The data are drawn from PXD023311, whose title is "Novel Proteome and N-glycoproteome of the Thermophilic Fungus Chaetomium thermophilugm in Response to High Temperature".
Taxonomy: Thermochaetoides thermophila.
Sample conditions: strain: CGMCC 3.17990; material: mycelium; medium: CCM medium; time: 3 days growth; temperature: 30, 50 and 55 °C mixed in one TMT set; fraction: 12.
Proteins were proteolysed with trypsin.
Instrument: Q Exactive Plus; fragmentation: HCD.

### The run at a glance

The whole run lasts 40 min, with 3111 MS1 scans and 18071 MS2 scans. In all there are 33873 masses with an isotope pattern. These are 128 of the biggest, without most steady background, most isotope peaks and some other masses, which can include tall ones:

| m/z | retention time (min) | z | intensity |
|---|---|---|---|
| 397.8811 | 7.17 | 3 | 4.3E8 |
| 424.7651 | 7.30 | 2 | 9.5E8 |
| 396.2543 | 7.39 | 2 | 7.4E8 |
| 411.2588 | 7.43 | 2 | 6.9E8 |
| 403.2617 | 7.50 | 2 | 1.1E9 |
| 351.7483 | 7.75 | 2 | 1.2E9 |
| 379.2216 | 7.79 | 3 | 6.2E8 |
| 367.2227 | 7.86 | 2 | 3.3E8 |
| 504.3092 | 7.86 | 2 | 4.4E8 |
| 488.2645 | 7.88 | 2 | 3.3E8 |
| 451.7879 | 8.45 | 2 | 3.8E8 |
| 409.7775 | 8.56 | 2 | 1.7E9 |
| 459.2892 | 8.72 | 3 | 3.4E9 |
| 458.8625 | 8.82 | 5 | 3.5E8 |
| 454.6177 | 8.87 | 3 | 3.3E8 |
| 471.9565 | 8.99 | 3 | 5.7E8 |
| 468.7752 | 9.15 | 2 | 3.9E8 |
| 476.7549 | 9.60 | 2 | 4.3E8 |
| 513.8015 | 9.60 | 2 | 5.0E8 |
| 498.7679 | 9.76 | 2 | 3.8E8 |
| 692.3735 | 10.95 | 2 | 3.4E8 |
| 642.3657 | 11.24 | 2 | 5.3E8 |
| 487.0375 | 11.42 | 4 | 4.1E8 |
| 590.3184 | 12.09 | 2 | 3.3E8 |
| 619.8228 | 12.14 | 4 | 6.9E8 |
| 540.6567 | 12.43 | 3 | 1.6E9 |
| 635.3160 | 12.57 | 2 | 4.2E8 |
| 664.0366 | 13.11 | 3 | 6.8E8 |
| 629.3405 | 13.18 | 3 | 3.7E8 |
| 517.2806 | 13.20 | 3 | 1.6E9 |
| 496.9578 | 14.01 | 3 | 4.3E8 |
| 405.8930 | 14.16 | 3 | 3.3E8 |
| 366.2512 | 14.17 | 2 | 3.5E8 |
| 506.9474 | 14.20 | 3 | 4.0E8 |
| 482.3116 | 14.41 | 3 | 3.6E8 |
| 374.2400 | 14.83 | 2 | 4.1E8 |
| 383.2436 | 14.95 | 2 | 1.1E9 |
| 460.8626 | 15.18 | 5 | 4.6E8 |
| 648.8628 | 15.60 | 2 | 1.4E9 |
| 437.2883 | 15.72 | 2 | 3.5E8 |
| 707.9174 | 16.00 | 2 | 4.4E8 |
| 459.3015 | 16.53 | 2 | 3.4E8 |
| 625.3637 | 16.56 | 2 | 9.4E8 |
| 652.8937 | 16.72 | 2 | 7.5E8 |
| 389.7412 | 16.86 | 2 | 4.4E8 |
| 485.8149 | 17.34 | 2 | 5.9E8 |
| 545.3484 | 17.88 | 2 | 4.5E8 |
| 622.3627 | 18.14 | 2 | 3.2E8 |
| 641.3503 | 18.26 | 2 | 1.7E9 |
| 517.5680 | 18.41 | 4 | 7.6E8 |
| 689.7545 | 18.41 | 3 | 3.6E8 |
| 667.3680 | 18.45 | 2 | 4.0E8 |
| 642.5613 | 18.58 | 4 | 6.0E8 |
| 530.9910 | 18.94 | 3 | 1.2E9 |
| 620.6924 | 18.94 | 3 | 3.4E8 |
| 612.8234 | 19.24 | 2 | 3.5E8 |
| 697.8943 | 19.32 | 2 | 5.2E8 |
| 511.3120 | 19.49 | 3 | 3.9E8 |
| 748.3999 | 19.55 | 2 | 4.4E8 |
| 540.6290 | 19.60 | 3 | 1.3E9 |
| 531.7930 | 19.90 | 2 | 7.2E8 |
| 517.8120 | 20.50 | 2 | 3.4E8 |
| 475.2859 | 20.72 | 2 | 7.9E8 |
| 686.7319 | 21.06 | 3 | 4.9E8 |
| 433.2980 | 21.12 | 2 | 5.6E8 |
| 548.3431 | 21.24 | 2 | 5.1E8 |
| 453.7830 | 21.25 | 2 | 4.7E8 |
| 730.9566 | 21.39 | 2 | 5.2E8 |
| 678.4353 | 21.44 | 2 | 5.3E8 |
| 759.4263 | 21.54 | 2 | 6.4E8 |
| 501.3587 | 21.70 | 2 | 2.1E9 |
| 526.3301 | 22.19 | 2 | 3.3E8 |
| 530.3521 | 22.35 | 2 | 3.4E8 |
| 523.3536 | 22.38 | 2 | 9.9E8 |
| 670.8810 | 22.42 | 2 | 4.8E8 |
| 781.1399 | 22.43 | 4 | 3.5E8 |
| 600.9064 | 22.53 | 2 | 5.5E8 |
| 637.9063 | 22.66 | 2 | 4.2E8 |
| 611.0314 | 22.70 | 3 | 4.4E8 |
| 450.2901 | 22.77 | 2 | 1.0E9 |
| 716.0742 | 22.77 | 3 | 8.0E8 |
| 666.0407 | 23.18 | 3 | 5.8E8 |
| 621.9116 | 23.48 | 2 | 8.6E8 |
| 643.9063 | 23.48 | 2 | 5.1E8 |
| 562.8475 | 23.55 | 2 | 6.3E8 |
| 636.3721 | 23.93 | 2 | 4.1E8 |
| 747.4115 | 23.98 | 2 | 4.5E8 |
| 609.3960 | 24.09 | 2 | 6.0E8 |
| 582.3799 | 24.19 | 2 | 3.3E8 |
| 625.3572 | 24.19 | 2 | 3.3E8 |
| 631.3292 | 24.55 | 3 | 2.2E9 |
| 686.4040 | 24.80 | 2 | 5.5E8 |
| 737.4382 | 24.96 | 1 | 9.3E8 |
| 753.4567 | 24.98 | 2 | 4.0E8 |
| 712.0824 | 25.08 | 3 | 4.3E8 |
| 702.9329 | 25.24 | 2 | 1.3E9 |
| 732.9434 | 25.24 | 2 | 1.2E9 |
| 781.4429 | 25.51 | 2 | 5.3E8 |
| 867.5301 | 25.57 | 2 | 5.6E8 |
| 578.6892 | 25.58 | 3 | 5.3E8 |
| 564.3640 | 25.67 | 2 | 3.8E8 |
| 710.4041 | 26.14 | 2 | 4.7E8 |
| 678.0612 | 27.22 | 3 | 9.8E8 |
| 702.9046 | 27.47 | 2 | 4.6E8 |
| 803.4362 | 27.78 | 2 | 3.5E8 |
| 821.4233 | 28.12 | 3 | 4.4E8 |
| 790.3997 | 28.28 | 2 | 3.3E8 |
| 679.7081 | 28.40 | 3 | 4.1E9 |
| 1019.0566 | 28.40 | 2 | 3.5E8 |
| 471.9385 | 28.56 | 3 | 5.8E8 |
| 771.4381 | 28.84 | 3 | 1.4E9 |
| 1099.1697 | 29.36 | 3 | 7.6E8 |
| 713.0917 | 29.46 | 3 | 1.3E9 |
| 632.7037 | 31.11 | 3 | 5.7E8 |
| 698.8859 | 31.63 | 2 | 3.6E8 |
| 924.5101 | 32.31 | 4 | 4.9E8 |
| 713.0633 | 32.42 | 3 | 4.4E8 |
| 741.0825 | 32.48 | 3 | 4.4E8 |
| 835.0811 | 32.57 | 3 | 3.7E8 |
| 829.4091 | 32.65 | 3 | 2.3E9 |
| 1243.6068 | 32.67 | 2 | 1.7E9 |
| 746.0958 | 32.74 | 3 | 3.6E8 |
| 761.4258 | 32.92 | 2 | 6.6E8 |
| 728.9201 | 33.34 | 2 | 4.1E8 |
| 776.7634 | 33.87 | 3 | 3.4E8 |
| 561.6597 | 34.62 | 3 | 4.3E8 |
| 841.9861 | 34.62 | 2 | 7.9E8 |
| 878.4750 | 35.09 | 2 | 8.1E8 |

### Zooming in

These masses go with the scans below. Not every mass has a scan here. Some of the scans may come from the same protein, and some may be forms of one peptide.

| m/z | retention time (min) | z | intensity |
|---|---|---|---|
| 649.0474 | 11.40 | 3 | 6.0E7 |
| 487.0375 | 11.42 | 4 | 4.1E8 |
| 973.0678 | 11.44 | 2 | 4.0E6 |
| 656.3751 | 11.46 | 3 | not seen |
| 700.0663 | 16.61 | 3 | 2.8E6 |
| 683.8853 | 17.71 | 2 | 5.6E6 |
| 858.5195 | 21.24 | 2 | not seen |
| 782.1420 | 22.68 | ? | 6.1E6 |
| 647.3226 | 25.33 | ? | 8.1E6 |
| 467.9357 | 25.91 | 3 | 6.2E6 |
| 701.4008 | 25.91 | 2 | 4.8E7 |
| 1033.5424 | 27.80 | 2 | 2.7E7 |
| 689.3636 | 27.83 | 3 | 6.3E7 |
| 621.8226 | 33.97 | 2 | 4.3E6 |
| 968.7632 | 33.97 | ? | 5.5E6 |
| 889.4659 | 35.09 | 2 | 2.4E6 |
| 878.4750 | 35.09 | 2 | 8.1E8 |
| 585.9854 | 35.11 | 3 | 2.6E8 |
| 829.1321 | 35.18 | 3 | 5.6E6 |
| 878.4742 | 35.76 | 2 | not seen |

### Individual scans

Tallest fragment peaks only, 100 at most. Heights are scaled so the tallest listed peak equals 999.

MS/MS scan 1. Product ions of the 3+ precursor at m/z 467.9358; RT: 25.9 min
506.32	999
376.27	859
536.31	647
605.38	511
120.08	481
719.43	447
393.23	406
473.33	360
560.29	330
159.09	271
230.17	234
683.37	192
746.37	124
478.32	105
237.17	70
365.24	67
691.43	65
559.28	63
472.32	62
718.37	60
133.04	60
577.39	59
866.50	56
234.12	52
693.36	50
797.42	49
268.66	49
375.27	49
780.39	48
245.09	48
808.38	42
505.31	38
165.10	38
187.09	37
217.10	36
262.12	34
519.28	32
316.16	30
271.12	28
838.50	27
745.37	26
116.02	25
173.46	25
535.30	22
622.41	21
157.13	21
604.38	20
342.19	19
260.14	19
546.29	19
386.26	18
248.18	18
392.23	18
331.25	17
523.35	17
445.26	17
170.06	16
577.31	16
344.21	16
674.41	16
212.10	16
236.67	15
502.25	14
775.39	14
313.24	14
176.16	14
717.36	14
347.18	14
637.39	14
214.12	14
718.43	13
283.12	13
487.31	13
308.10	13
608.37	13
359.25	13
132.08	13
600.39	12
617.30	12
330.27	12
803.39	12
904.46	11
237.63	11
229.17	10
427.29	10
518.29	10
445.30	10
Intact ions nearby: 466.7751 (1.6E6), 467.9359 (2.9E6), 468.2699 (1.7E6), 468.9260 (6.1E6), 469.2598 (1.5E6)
Marked peaks: 120.08 -> immonium F | 133.04 -> immonium C(cam) | 214.12 -> int. VN | 230.17 -> whole tag | 234.12 -> int. NF-CO | 260.14 -> y2-NH3²⁺ | 262.12 -> int. NF | 268.66 -> y2²⁺ | 308.10 -> int. FC(+57.02) | 342.19 -> y3²⁺ | 359.25 -> y1-NH3 | 365.24 -> a1 | 376.27 -> y1 | 393.23 -> b1 | 478.32 -> a2 | 506.32 -> b2 | 518.29 -> y2-H2O | 519.28 -> y2-NH3 | 536.31 -> y2 | 577.39 -> a3 | 605.38 -> b3 | 683.37 -> y3 | 691.43 -> a4 | 719.43 -> b4 | 780.39 -> y4-NH3 | 797.42 -> y4 | 838.50 -> a5 | 866.50 -> b5
Matches:
* (+229.16)-YLVNFC(+57.02)K(+229.16): 0.99
Protein: Proliferating cell nuclear antigen (CTHT_0061010, G0SF70, Chaetomium thermophilum)

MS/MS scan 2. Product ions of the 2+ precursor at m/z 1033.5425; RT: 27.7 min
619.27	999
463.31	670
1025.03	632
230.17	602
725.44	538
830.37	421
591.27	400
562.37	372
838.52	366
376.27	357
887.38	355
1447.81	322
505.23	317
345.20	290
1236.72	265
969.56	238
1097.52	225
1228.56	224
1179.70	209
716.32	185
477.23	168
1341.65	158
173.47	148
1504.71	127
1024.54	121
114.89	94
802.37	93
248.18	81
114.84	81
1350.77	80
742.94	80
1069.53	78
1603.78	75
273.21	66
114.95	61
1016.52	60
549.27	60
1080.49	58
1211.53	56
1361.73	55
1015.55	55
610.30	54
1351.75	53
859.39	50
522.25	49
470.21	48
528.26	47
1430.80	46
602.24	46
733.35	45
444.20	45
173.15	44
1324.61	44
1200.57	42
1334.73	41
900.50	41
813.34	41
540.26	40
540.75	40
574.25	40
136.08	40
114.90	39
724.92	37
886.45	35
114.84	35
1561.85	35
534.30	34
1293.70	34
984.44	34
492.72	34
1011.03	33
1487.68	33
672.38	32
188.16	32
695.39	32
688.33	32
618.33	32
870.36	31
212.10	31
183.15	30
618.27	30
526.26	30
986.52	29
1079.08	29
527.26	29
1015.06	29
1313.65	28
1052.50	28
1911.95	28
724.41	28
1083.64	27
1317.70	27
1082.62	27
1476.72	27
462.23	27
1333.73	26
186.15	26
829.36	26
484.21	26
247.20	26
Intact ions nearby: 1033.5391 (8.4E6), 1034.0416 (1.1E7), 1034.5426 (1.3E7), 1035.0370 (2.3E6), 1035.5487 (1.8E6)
Marked peaks: 136.08 -> immonium Y | 212.10 -> int. NP | 230.17 -> whole tag | 345.20 -> b1 | 376.27 -> y1 | 463.31 -> y2 | 477.23 -> a2 | 505.23 -> b2 | 562.37 -> y3 | 591.27 -> a3 | 602.24 -> b3-NH3 | 610.30 -> int. PNGPLM | 618.33 -> int. PLMLY | 619.27 -> b3 | 688.33 -> a4 | 716.32 -> b4 | 724.41 -> y11²⁺ | 724.92 -> y11²⁺ 13C | 725.44 -> y4 | 802.37 -> a5 | 813.34 -> b5-NH3 | 830.37 -> b5 | 838.52 -> y5 | 859.39 -> a6 | 870.36 -> b6-NH3 | 887.38 -> b6 | 969.56 -> y6 | 984.44 -> b7 | 1024.54 -> prec-H2O²⁺ | 1025.03 -> prec-NH3²⁺ | 1069.53 -> a8 | 1080.49 -> b8-NH3 | 1097.52 -> b8 | 1179.70 -> y8 | 1200.57 -> a9 | 1211.53 -> b9-NH3 | 1228.56 -> b9 | 1236.72 -> y9 | 1313.65 -> a10 | 1324.61 -> b10-NH3 | 1333.73 -> y10-NH3 | 1334.73 -> y10-NH3 13C | 1341.65 -> b10 | 1350.77 -> y10 | 1430.80 -> y11-NH3 | 1447.81 -> y11 | 1476.72 -> a11 | 1487.68 -> b11-NH3 | 1504.71 -> b11 | 1561.85 -> y12 | 1603.78 -> b12
Matches:
* (+229.16)-DC(+57.02)NPNGPLMLYVSK(+229.16): 0.99
Protein: Elongation factor 2 (CTHT_0033570, G0S5T7, Chaetomium thermophilum)

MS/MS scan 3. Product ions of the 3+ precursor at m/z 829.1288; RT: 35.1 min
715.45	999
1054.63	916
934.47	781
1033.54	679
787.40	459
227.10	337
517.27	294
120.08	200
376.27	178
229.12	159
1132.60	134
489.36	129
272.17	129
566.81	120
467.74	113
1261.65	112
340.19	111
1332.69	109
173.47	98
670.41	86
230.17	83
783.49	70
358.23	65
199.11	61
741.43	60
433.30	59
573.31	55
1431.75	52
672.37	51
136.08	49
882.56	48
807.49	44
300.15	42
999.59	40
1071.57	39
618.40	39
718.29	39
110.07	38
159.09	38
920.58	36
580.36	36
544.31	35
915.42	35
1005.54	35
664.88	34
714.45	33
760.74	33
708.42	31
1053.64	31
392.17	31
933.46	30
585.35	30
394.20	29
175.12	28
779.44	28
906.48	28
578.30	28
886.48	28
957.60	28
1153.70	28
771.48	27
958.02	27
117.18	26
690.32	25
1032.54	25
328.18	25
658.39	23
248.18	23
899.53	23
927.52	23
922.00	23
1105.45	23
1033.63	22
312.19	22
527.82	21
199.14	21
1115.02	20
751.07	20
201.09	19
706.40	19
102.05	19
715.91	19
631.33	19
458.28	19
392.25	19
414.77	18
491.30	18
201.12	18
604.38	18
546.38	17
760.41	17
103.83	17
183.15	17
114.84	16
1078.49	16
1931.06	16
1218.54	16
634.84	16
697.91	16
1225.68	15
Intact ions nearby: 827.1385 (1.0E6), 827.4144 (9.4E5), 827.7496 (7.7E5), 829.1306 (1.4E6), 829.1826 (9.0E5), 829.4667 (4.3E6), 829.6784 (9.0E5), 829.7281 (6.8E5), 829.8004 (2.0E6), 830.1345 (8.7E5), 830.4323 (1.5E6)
Marked peaks: 102.05 -> immonium E | 120.08 -> immonium F | 199.11 -> int. PE-CO | 199.14 -> int. VV | 201.09 -> int. EA | 201.12 -> int. VE-CO | 227.10 -> int. PE | 229.12 -> int. VE | 230.17 -> whole tag | 300.15 -> int. VEA | 328.18 -> int. VVE | 340.19 -> int. PEI | 358.23 -> y4²⁺ | 376.27 -> y1 | 414.77 -> y5²⁺ | 458.28 -> b2 | 489.36 -> y2 | 527.82 -> y7²⁺ | 573.31 -> b3 | 618.40 -> y3 | 672.37 -> b4 | 715.45 -> y4 | 787.40 -> b5 | 906.48 -> a6 | 934.47 -> b6 | 1005.54 -> a7 | 1033.54 -> b7 | 1054.63 -> y7 | 1132.60 -> b8 | 1153.70 -> y8 | 1261.65 -> b9 | 1332.69 -> b10 | 1431.75 -> b11
Matches:
* (+229.16)-LN(+0.98)DVDFVVEAVPEIPELK(+229.16): 0.95
Protein: 3-hydroxybutyryl-CoA dehydrogenase-like protein (CTHT_0029120, G0S824, Chaetomium thermophilum)

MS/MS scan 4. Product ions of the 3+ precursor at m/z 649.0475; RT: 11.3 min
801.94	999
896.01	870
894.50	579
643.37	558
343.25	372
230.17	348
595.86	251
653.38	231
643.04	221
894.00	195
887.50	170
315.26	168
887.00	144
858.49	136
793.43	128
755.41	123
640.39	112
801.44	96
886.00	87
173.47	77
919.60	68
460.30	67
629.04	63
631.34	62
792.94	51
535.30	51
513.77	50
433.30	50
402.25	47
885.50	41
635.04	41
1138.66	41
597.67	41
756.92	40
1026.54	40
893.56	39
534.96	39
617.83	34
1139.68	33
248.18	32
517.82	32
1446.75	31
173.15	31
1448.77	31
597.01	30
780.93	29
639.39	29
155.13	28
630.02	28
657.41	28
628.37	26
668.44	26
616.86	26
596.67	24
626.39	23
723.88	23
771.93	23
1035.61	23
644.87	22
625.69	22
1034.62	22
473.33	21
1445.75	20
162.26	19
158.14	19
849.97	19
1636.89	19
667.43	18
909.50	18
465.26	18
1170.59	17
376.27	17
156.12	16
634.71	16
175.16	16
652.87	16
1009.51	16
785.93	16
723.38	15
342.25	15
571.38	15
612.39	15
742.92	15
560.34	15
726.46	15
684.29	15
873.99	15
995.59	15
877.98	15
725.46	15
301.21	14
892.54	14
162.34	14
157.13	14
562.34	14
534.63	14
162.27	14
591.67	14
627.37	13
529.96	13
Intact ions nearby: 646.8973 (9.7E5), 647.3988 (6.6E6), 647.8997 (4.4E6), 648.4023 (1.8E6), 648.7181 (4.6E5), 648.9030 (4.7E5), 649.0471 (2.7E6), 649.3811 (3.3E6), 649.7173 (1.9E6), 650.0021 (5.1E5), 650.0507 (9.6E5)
Marked peaks: 230.17 -> whole tag | 315.26 -> a1 | 343.25 -> b1 | 376.27 -> y1 | 433.30 -> y2 | 460.30 -> y4²⁺ | 513.77 -> b7²⁺ | 517.82 -> y5²⁺ | 534.96 -> y10³⁺ | 535.30 -> y10³⁺ 13C | 562.34 -> y3 | 595.86 -> y6²⁺ | 612.39 -> a4 | 640.39 -> b4 | 643.04 -> prec-H2O³⁺ | 643.37 -> prec-NH3³⁺ | 653.38 -> y7²⁺ | 684.29 -> int. PAEDRD | 755.41 -> b5 | 756.92 -> b9²⁺ | 792.94 -> y10-H2O²⁺ | 793.43 -> y10-NH3²⁺ | 801.94 -> y10²⁺ | 919.60 -> y4 | 1009.51 -> b7-NH3 | 1026.54 -> b7 | 1034.62 -> y5
Matches:
* (+229.16)-LPAEDRDK(+229.16)EGK(+229.16): 0.99
Protein: Elongation factor 2 (CTHT_0033570, G0S5T7, Chaetomium thermophilum)

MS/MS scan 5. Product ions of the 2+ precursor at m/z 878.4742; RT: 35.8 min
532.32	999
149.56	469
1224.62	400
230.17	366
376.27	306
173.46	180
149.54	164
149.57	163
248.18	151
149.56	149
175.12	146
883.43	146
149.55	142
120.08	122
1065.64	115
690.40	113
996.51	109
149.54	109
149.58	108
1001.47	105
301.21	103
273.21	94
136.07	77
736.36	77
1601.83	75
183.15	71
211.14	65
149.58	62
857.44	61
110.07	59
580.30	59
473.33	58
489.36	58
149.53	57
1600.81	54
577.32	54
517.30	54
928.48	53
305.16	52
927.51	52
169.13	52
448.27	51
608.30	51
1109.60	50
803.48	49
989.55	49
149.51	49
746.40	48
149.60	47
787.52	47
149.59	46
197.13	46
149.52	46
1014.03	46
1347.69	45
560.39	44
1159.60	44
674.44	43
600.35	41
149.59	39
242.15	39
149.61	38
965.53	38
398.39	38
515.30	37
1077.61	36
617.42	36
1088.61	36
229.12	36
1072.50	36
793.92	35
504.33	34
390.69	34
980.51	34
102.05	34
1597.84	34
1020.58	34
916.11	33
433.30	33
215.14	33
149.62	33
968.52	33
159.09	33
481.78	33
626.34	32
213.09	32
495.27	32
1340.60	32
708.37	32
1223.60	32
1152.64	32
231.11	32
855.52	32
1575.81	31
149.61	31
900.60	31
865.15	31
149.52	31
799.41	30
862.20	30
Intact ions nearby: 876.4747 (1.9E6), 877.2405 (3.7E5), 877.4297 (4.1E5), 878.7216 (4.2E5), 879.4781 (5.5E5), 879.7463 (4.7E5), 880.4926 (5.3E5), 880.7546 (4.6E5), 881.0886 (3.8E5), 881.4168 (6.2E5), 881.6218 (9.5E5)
Marked peaks: 120.08 -> immonium F | 175.12 -> y1 | 230.17 -> whole tag | 273.21 -> a1 | 301.21 -> b1 | 305.16 -> y2-NH3 | 448.27 -> b2 | 515.30 -> y4-NH3 | 532.32 -> y4 | 580.30 -> a3 | 608.30 -> b3 | 708.37 -> a4 | 736.36 -> b4 | 883.43 -> b5 | 968.52 -> a6 | 996.51 -> b6 | 1020.58 -> y8 | 1109.60 -> b7 | 1224.62 -> b8
Matches:
* (+229.16)-AFC(+57.02)QFILDPIFR: 0.99
Protein: Elongation factor 2 (CTHT_0033570, G0S5T7, Chaetomium thermophilum)

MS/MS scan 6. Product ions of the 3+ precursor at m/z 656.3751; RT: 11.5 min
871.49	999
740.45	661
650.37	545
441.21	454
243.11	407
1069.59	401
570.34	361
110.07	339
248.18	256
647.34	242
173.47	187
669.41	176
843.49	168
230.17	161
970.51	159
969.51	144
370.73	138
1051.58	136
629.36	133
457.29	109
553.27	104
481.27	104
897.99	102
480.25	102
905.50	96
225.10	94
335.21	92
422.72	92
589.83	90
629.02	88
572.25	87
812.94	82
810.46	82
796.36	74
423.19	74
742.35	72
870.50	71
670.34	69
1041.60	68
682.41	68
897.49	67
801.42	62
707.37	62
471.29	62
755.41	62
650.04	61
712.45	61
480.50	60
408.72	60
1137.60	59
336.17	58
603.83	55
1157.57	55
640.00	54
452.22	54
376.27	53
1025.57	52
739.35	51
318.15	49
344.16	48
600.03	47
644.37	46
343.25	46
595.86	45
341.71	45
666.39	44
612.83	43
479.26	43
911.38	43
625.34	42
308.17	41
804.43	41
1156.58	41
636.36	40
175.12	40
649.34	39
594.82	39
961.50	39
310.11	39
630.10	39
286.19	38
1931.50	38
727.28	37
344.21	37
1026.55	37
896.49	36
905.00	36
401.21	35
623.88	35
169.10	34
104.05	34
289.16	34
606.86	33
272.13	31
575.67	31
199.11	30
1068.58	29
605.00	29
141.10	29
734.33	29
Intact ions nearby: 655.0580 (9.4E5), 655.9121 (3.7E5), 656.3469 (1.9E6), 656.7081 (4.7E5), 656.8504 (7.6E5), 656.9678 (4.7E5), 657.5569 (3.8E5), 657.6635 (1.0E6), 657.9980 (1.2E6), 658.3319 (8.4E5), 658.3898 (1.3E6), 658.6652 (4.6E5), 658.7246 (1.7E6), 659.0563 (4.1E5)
Marked peaks: no assignments
Matches: no confident match

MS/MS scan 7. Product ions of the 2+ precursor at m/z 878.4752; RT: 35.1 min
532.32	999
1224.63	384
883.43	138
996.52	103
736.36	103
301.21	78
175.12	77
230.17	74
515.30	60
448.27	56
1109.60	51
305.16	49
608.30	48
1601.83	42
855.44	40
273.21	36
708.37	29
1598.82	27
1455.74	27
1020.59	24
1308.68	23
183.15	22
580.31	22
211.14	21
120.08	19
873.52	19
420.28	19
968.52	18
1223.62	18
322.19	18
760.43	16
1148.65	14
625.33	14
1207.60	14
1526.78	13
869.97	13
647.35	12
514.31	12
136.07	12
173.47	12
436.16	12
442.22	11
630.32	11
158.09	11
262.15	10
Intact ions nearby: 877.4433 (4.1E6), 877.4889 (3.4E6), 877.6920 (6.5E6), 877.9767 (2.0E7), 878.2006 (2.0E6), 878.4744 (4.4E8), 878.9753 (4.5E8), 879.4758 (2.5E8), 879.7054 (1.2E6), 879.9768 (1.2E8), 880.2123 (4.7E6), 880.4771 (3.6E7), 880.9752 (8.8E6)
The same precursor as scan 5. Recurring here: scan 5's b4, b5, b6, b7, b8, y1, y4 and y8.
Marked peaks: 120.08 -> immonium F | 158.09 -> y1-NH3 | 175.12 -> y1 | 183.15 -> int. PI-CO | 211.14 -> int. PI | 230.17 -> whole tag | 273.21 -> a1 | 301.21 -> b1 | 305.16 -> y2-NH3 | 322.19 -> y2 | 420.28 -> a2 | 436.16 -> int. FC(+57.02)Q | 448.27 -> b2 | 514.31 -> y4-H2O | 515.30 -> y4-NH3 | 532.32 -> y4 | 580.31 -> a3 | 608.30 -> b3 | 630.32 -> y5-NH3 | 647.35 -> y5 | 708.37 -> a4 | 736.36 -> b4 | 760.43 -> y6 | 855.44 -> a5 | 869.97 -> prec-NH3²⁺ | 873.52 -> y7 | 883.43 -> b5 | 968.52 -> a6 | 996.52 -> b6 | 1020.59 -> y8 | 1109.60 -> b7 | 1148.65 -> y9 | 1207.60 -> b8-NH3 | 1224.63 -> b8 | 1308.68 -> y10 | 1455.74 -> y11
Matches:
* (+229.16)-AFC(+57.02)QFILDPIFR: 0.99
Protein: Elongation factor 2 (CTHT_0033570, G0S5T7, Chaetomium thermophilum)

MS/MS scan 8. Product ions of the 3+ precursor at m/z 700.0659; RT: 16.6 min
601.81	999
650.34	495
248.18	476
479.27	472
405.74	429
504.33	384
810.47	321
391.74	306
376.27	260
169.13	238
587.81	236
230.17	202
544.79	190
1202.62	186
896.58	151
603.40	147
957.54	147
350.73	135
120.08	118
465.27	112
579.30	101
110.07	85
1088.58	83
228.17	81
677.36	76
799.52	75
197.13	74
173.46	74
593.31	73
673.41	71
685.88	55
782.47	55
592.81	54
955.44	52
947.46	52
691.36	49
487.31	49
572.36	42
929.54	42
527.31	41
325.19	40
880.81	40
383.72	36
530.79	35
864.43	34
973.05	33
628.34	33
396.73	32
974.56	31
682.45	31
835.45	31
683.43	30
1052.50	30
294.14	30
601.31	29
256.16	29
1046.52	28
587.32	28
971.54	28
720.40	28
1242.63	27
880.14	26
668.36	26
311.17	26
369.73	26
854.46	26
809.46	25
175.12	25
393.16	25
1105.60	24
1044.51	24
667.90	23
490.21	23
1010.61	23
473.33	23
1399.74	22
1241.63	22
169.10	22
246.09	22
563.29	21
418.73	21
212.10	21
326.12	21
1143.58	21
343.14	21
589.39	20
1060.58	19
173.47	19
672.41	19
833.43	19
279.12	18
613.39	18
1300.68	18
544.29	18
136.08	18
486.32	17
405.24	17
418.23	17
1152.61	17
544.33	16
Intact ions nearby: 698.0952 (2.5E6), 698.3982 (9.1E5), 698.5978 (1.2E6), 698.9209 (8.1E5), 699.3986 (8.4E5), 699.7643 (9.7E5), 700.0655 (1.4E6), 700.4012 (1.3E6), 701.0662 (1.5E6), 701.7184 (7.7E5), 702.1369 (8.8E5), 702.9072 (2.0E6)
Marked peaks: no assignments
Matches: unknown

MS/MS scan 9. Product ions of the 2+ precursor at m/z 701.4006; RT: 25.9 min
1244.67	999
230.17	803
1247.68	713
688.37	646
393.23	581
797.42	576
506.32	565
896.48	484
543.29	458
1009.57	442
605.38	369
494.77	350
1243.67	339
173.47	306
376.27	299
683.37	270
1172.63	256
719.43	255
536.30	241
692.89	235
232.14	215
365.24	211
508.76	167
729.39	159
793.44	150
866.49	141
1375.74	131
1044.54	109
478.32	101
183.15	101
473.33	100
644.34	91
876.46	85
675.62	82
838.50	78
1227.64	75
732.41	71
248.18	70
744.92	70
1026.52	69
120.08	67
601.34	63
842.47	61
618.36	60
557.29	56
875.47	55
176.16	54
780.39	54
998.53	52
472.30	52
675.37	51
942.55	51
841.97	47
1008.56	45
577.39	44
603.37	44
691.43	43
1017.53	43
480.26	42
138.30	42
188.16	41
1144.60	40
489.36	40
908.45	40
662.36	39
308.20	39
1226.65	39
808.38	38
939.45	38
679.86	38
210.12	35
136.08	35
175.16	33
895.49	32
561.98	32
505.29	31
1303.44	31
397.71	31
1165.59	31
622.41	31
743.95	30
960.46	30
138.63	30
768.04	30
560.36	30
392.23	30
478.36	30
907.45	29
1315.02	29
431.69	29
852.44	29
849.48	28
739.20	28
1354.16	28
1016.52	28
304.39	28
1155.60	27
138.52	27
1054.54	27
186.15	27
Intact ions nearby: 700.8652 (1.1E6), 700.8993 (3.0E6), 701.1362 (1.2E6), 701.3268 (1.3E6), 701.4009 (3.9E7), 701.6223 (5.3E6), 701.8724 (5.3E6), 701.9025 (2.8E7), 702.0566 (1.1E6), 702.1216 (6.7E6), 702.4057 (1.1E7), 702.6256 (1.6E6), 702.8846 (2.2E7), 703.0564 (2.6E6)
Same neutral mass as scan 1, in a different charge state and at about the same time. Shared peaks include that scan's b2, b3, b4, b5, y1, y2, y3 and y4.
Marked peaks: 120.08 -> immonium F | 136.08 -> immonium Y | 230.17 -> whole tag | 365.24 -> a1 | 376.27 -> y1 | 393.23 -> b1 | 478.32 -> a2 | 506.32 -> b2 | 536.30 -> y2 | 577.39 -> a3 | 605.38 -> b3 | 683.37 -> y3 | 691.43 -> a4 | 692.89 -> prec-NH3²⁺ | 719.43 -> b4 | 780.39 -> y4-NH3 | 797.42 -> y4 | 838.50 -> a5 | 849.48 -> b5-NH3 | 866.49 -> b5 | 896.48 -> y5 | 998.53 -> a6 | 1009.57 -> y6 | 1026.52 -> b6
Matches:
* (+229.16)-YLVNFC(+57.02)K(+229.16): 0.99
Protein: Proliferating cell nuclear antigen (CTHT_0061010, G0SF70, Chaetomium thermophilum)

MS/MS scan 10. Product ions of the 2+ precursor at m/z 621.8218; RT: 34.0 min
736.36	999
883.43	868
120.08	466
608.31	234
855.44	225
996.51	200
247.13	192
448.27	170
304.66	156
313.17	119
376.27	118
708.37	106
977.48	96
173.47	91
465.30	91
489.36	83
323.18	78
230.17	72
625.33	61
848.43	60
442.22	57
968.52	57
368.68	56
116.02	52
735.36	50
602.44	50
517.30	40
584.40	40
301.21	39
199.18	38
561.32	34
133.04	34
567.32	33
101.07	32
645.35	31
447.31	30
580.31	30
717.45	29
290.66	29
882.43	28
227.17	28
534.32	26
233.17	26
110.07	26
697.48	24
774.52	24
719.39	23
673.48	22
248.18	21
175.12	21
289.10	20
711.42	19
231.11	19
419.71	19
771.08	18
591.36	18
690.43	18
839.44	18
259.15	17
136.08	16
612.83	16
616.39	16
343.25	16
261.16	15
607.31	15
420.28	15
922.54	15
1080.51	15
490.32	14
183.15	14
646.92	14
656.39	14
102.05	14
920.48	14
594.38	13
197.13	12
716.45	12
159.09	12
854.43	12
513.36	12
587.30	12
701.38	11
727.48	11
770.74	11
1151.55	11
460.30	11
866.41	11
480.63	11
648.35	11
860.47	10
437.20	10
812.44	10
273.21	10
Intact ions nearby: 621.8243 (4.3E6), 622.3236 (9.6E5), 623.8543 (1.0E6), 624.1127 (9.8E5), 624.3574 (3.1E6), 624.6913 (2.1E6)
Against scan 5, the neutral mass is about 513.30 Da lighter. Recurring here: scan 5's b1, b2, b3, b4, b5 and b6.
Marked peaks: 101.07 -> immonium Q | 120.08 -> immonium F | 133.04 -> immonium C(cam) | 199.18 -> int. IL-CO | 227.17 -> int. IL | 230.17 -> whole tag | 233.17 -> int. FI-CO | 247.13 -> y2 | 261.16 -> int. FI | 273.21 -> a1 | 289.10 -> int. C(+57.02)Q | 301.21 -> b1 | 420.28 -> a2 | 448.27 -> b2 | 580.31 -> a3 | 608.31 -> b3 | 708.37 -> a4 | 736.36 -> b4 | 855.44 -> a5 | 866.41 -> b5-NH3 | 883.43 -> b5 | 968.52 -> a6 | 996.51 -> b6
Matches:
* (+229.16)-AFC(+57.02)QFILD: 0.98
Protein: Elongation factor 2 (CTHT_0033570, G0S5T7, Chaetomium thermophilum)

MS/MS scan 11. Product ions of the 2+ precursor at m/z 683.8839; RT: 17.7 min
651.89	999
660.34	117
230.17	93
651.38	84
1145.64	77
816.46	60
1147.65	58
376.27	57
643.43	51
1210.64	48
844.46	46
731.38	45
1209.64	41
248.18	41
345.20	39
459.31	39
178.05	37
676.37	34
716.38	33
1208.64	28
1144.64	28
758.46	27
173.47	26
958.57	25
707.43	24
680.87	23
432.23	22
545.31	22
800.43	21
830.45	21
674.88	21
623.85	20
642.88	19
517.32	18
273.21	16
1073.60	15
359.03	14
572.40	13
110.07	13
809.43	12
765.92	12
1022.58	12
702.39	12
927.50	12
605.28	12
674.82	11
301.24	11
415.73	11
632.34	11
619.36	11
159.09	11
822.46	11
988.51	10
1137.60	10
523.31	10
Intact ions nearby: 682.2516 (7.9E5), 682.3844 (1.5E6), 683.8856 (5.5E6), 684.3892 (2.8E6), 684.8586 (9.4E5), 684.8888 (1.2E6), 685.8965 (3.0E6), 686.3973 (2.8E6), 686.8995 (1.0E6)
Marked peaks: 230.17 -> whole tag | 345.20 -> b1 | 376.27 -> y1 | 432.23 -> b2 | 459.31 -> y2-CH4SO | 517.32 -> a3 | 523.31 -> y2 | 545.31 -> b3 | 572.40 -> y3-CH4SO | 632.34 -> a4 | 643.43 -> y4-CH4SO | 651.89 -> prec-CH4SO²⁺ | 660.34 -> b4 | 674.88 -> prec-H2O²⁺ | 707.43 -> y4 | 731.38 -> b5 | 758.46 -> y5-CH4SO | 816.46 -> a6 | 822.46 -> y5 | 844.46 -> b6 | 927.50 -> b7-CH4SO | 958.57 -> y7-CH4SO | 1022.58 -> y7
Matches:
* (+229.16)-DSIDAIM(+15.99)K(+229.16): 0.99
Protein: 3-hydroxybutyryl-CoA dehydrogenase-like protein (CTHT_0029120, G0S824, Chaetomium thermophilum)

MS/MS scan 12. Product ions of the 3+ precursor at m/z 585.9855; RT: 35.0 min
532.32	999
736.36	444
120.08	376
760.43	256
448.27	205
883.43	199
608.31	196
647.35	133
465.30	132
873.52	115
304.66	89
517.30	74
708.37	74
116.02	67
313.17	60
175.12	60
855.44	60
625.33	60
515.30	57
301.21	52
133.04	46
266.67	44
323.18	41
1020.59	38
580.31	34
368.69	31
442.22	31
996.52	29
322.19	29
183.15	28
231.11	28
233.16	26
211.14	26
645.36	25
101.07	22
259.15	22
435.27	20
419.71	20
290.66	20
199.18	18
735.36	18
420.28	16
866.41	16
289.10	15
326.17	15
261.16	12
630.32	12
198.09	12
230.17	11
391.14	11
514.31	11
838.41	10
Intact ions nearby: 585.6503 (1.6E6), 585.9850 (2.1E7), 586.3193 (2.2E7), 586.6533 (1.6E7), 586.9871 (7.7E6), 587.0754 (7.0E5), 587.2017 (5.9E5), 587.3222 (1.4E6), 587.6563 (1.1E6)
Same neutral mass as scan 5, in a different charge state. Shared peaks include scan 5's b2, b3, b4, b5, b6, y1, y4 and y8.
Marked peaks: 101.07 -> immonium Q | 120.08 -> immonium F | 133.04 -> immonium C(cam) | 175.12 -> y1 | 183.15 -> int. PI-CO | 211.14 -> int. PI | 230.17 -> whole tag | 233.16 -> int. FI-CO | 261.16 -> int. FI | 266.67 -> y4²⁺ | 289.10 -> int. C(+57.02)Q | 301.21 -> b1 | 322.19 -> y2 | 326.17 -> int. LDP | 420.28 -> a2 | 435.27 -> y3 | 448.27 -> b2 | 514.31 -> y4-H2O | 515.30 -> y4-NH3 | 532.32 -> y4 | 580.31 -> prec-NH3³⁺ | 608.31 -> b3 | 630.32 -> y5-NH3 | 647.35 -> y5 | 708.37 -> a4 | 736.36 -> b4 | 760.43 -> y6 | 855.44 -> a5 | 866.41 -> b5-NH3 | 873.52 -> y7 | 883.43 -> b5 | 996.52 -> b6 | 1020.59 -> y8
Matches:
* (+229.16)-AFC(+57.02)QFILDPIFR: 0.99
Protein: Elongation factor 2 (CTHT_0033570, G0S5T7, Chaetomium thermophilum)

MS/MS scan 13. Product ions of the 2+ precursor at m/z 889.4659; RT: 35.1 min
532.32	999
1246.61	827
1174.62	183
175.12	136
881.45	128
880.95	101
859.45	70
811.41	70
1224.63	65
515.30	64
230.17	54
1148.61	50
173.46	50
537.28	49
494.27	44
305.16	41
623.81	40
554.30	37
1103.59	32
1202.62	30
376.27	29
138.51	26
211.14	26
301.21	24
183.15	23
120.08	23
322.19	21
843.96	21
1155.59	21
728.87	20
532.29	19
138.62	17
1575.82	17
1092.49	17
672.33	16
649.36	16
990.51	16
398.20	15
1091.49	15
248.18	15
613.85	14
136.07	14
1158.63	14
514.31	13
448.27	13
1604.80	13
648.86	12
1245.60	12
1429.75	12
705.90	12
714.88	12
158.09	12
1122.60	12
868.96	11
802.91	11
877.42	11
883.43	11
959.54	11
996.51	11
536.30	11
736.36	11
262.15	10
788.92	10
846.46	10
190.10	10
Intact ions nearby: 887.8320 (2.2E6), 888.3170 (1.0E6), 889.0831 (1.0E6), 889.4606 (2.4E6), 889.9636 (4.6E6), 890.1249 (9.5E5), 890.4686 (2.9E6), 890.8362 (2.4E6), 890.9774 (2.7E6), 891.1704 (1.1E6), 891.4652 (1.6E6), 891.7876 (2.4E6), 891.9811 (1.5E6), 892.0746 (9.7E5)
Compared with scan 7, this peptide measures about 21.98 Da heavier. Recurring here: scan 7's b1, b2, b4, b5, b6, y1, y2 and y4. Shifted by that mass: scan 7's b8 to 1246.61.
Marked peaks: 120.08 -> immonium F | 158.09 -> y1-NH3 | 175.12 -> y1 | 183.15 -> int. PI-CO | 211.14 -> int. PI | 230.17 -> whole tag | 301.21 -> b1 | 305.16 -> y2-NH3 | 322.19 -> y2 | 448.27 -> b2 | 514.31 -> y4-H2O | 515.30 -> y4-NH3 | 532.32 -> y4 | 736.36 -> b4 | 880.95 -> prec-NH3²⁺ | 881.45 -> prec-NH3²⁺ 13C | 883.43 -> b5 | 996.51 -> b6 | 1246.61 -> b8
Matches:
* (+229.16)-AFC(+57.02)QFILDPIFR with a sodium ion in place of a proton (+21.982 Da) (unlocalised): 0.90
Protein: Elongation factor 2 (CTHT_0033570, G0S5T7, Chaetomium thermophilum)

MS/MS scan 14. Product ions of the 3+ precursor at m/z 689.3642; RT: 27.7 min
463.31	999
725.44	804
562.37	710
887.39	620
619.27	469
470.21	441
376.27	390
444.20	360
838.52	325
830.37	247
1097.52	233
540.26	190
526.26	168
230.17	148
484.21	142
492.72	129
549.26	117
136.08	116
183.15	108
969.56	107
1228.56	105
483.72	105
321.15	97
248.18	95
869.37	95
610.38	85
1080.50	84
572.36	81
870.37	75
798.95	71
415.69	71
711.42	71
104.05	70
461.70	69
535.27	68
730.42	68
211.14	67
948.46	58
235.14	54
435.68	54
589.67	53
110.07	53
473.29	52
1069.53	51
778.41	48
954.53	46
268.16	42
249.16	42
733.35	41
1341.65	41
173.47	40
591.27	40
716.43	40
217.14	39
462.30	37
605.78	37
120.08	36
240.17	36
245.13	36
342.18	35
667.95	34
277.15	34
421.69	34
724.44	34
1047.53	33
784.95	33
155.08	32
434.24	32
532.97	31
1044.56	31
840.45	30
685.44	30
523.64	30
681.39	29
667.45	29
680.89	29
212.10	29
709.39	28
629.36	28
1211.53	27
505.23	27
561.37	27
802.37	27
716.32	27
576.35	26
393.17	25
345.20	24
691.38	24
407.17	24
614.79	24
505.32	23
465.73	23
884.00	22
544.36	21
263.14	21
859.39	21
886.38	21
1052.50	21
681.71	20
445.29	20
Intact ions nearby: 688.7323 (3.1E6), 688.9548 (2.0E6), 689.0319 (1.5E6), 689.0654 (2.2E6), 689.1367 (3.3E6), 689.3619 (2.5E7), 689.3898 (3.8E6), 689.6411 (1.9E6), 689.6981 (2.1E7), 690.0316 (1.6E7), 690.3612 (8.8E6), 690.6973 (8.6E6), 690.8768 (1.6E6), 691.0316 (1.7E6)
The same neutral mass as scan 2, in a different charge state and at about the same time. Recurring here: scan 2's b9, b10, y1, y2, y3, y4, y5 and y6.
Marked peaks: 104.05 -> immonium M | 136.08 -> immonium Y | 155.08 -> int. GP | 183.15 -> int. PL-CO | 211.14 -> int. PL | 212.10 -> int. NP | 217.14 -> int. LM-CO | 230.17 -> whole tag | 235.14 -> int. YV-CO | 245.13 -> int. LM | 249.16 -> int. LY-CO | 263.14 -> int. YV | 268.16 -> int. GPL | 277.15 -> int. LY | 342.18 -> int. PLM | 345.20 -> b1 | 376.27 -> y1 | 445.29 -> y2-H2O | 463.31 -> y2 | 505.23 -> b2 | 544.36 -> y3-H2O | 562.37 -> y3 | 591.27 -> a3 | 619.27 -> b3 | 716.32 -> b4 | 725.44 -> y4 | 802.37 -> a5 | 830.37 -> b5 | 838.52 -> y5 | 859.39 -> a6 | 869.37 -> b6-H2O | 870.37 -> b6-NH3 | 887.39 -> b6 | 969.56 -> y6 | 1069.53 -> a8 | 1080.50 -> b8-NH3 | 1097.52 -> b8 | 1211.53 -> b9-NH3 | 1228.56 -> b9 | 1341.65 -> b10
Matches:
* (+229.16)-DC(+57.02)NPNGPLMLYVSK(+229.16): 0.99
Protein: Elongation factor 2 (CTHT_0033570, G0S5T7, Chaetomium thermophilum)
Probably mixed in: (+229.16)-TNC(+57.02)LTEVMISDAEK(+229.16) (3+, m/z 690.36): 505.32 -> y2 | 576.35 -> y3 | 691.38 -> y4 | 778.41 -> y5 | 948.46 -> b6 | 1047.53 -> b7

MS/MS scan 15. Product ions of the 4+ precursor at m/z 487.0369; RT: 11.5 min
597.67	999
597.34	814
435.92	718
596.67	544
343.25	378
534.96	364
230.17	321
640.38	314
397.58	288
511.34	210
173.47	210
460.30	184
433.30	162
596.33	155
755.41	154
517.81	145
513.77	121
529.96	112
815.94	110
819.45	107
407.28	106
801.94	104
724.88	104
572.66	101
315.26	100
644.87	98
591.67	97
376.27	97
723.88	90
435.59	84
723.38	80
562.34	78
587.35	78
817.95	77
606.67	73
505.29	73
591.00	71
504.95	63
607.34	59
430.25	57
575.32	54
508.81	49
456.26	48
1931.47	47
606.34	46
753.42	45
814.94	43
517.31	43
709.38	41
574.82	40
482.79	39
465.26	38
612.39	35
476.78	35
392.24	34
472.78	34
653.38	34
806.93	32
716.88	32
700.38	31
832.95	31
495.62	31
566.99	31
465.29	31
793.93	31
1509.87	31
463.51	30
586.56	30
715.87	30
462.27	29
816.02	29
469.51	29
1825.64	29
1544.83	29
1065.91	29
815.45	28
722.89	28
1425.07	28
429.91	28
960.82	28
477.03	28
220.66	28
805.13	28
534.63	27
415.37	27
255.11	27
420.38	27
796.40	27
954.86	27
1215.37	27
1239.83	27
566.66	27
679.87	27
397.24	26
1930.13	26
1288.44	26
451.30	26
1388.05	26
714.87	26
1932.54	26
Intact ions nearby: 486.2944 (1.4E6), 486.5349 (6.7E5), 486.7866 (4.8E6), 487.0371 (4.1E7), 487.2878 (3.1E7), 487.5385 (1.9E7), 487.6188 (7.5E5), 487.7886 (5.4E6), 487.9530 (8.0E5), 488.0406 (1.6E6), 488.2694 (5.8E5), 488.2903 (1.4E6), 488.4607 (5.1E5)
Same neutral mass as scan 4, in a different charge state and at about the same time. Recurring here: scan 4's y1, y2, y3, y4²⁺, y5²⁺, y7²⁺, y10²⁺ and y10³⁺.
Marked peaks: 230.17 -> whole tag | 315.26 -> a1 | 343.25 -> b1 | 376.27 -> y1 | 397.58 -> y6³⁺ | 433.30 -> y2 | 435.92 -> y7³⁺ | 451.30 -> y4-H2O²⁺ | 456.26 -> b6²⁺ | 460.30 -> y4²⁺ | 504.95 -> b9³⁺ | 505.29 -> b9³⁺ 13C | 508.81 -> y5-H2O²⁺ | 511.34 -> b3 | 513.77 -> b7²⁺ | 517.81 -> y5²⁺ | 534.96 -> y10³⁺ | 562.34 -> y3 | 587.35 -> y6-NH3²⁺ | 612.39 -> a4 | 640.38 -> b4 | 644.87 -> y7-NH3²⁺ | 653.38 -> y7²⁺ | 709.38 -> y8-NH3²⁺ | 753.42 -> y9²⁺ | 755.41 -> b5 | 801.94 -> y10²⁺
Matches:
* (+229.16)-LPAEDRDK(+229.16)EGK(+229.16): 0.99
Protein: Elongation factor 2 (CTHT_0033570, G0S5T7, Chaetomium thermophilum)

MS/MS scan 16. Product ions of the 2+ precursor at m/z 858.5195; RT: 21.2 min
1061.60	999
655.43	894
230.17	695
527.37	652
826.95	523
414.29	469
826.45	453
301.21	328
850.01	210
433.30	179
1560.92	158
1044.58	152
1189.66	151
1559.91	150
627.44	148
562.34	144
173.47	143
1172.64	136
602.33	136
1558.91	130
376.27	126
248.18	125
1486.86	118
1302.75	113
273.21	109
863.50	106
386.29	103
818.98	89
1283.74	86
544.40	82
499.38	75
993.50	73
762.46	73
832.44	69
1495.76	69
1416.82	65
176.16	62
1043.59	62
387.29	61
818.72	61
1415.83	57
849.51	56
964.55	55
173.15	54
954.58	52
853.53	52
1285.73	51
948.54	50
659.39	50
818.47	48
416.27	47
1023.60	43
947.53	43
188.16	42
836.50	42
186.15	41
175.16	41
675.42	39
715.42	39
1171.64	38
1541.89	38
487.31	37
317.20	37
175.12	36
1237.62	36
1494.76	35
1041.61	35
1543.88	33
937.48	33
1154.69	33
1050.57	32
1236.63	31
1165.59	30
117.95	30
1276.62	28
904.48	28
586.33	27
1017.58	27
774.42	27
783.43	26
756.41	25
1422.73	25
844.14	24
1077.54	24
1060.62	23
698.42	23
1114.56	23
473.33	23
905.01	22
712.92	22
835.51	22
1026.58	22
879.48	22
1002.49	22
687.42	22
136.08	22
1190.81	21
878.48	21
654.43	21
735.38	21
Marked peaks: 230.17 -> whole tag | 273.21 -> a1 | 301.21 -> b1 | 376.27 -> y1 | 386.29 -> a2 | 414.29 -> b2 | 499.38 -> a3 | 527.37 -> b3 | 562.34 -> y2 | 586.33 -> y8-H2O²⁺ | 627.44 -> a4 | 655.43 -> b4 | 675.42 -> y3 | 762.46 -> y4 | 836.50 -> b6-NH3 | 849.51 -> prec-H2O²⁺ | 850.01 -> prec-NH3²⁺ | 853.53 -> b6 | 863.50 -> y5 | 947.53 -> y6-NH3 | 948.54 -> y6-NH3 13C | 954.58 -> b7 | 964.55 -> y6 | 1023.60 -> b8-H2O | 1041.61 -> b8 | 1043.59 -> y7-H2O | 1044.58 -> y7-NH3 | 1061.60 -> y7 | 1154.69 -> b9 | 1171.64 -> y8-H2O | 1172.64 -> y8-NH3 | 1189.66 -> y8 | 1285.73 -> y9-NH3 | 1302.75 -> y9 | 1415.83 -> y10 | 1416.82 -> y10 13C
Matches:
* (+229.16)-ALLQPTTSIE(+57.02)K(+229.16): 0.90
Protein: 3-hydroxybutyryl-CoA dehydrogenase-like protein (CTHT_0029120, G0S824, Chaetomium thermophilum)

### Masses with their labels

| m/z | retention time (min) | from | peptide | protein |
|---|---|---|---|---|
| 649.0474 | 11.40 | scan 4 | (+229.16)-LPAEDRDK(+229.16)EGK(+229.16) | Elongation factor 2 (G0S5T7) |
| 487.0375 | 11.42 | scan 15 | (+229.16)-LPAEDRDK(+229.16)EGK(+229.16) | Elongation factor 2 (G0S5T7) |
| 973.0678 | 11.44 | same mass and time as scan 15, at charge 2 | (+229.16)-LPAEDRDK(+229.16)EGK(+229.16) | Elongation factor 2 (G0S5T7) |
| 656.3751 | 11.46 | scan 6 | no label | - |
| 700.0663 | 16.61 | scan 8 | no label | - |
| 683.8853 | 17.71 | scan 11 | (+229.16)-DSIDAIM(+15.99)K(+229.16) | 3-hydroxybutyryl-CoA dehydrogenase-like protein (G0S824) |
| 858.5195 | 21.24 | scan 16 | (+229.16)-ALLQPTTSIE(+57.02)K(+229.16) | 3-hydroxybutyryl-CoA dehydrogenase-like protein (G0S824) |
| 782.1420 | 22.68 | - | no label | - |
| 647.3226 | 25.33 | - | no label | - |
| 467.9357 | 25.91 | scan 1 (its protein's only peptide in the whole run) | (+229.16)-YLVNFC(+57.02)K(+229.16) | CTHT_0061010 (rests on one peptide) |
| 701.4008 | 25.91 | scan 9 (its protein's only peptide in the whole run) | (+229.16)-YLVNFC(+57.02)K(+229.16) | CTHT_0061010 (rests on one peptide) |
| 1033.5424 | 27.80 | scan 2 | (+229.16)-DC(+57.02)NPNGPLMLYVSK(+229.16) | Elongation factor 2 (G0S5T7) |
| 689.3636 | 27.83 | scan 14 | (+229.16)-DC(+57.02)NPNGPLMLYVSK(+229.16) | Elongation factor 2 (G0S5T7) |
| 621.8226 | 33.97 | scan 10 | (+229.16)-AFC(+57.02)QFILD | Elongation factor 2 (G0S5T7) |
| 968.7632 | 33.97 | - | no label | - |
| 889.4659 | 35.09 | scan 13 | (+229.16)-AFC(+57.02)QFILDPIFR plus a sodium ion in place of a proton (+21.982 Da), site not determined | Elongation factor 2 (G0S5T7) |
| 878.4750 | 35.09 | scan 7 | (+229.16)-AFC(+57.02)QFILDPIFR | Elongation factor 2 (G0S5T7) |
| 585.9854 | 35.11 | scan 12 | (+229.16)-AFC(+57.02)QFILDPIFR | Elongation factor 2 (G0S5T7) |
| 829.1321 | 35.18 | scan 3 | (+229.16)-LN(+0.98)DVDFVVEAVPEIPELK(+229.16) | 3-hydroxybutyryl-CoA dehydrogenase-like protein (G0S824) |
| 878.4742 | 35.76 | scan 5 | (+229.16)-AFC(+57.02)QFILDPIFR | Elongation factor 2 (G0S5T7) |

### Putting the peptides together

- Scans 2, 4, 5, 7, 10, 12, 13, 14 and 15: 4 peptides of Elongation factor 2 (CTHT_0033570, G0S5T7, Chaetomium thermophilum). These scans cover residues 274-285, 309-319 and 373-386 of its 845 residues.
- Scans 3, 11 and 16: 3 peptides of 3-hydroxybutyryl-CoA dehydrogenase-like protein (CTHT_0029120, G0S824, Chaetomium thermophilum). These scans cover residues 96-124 and 247-254 of its 318 residues.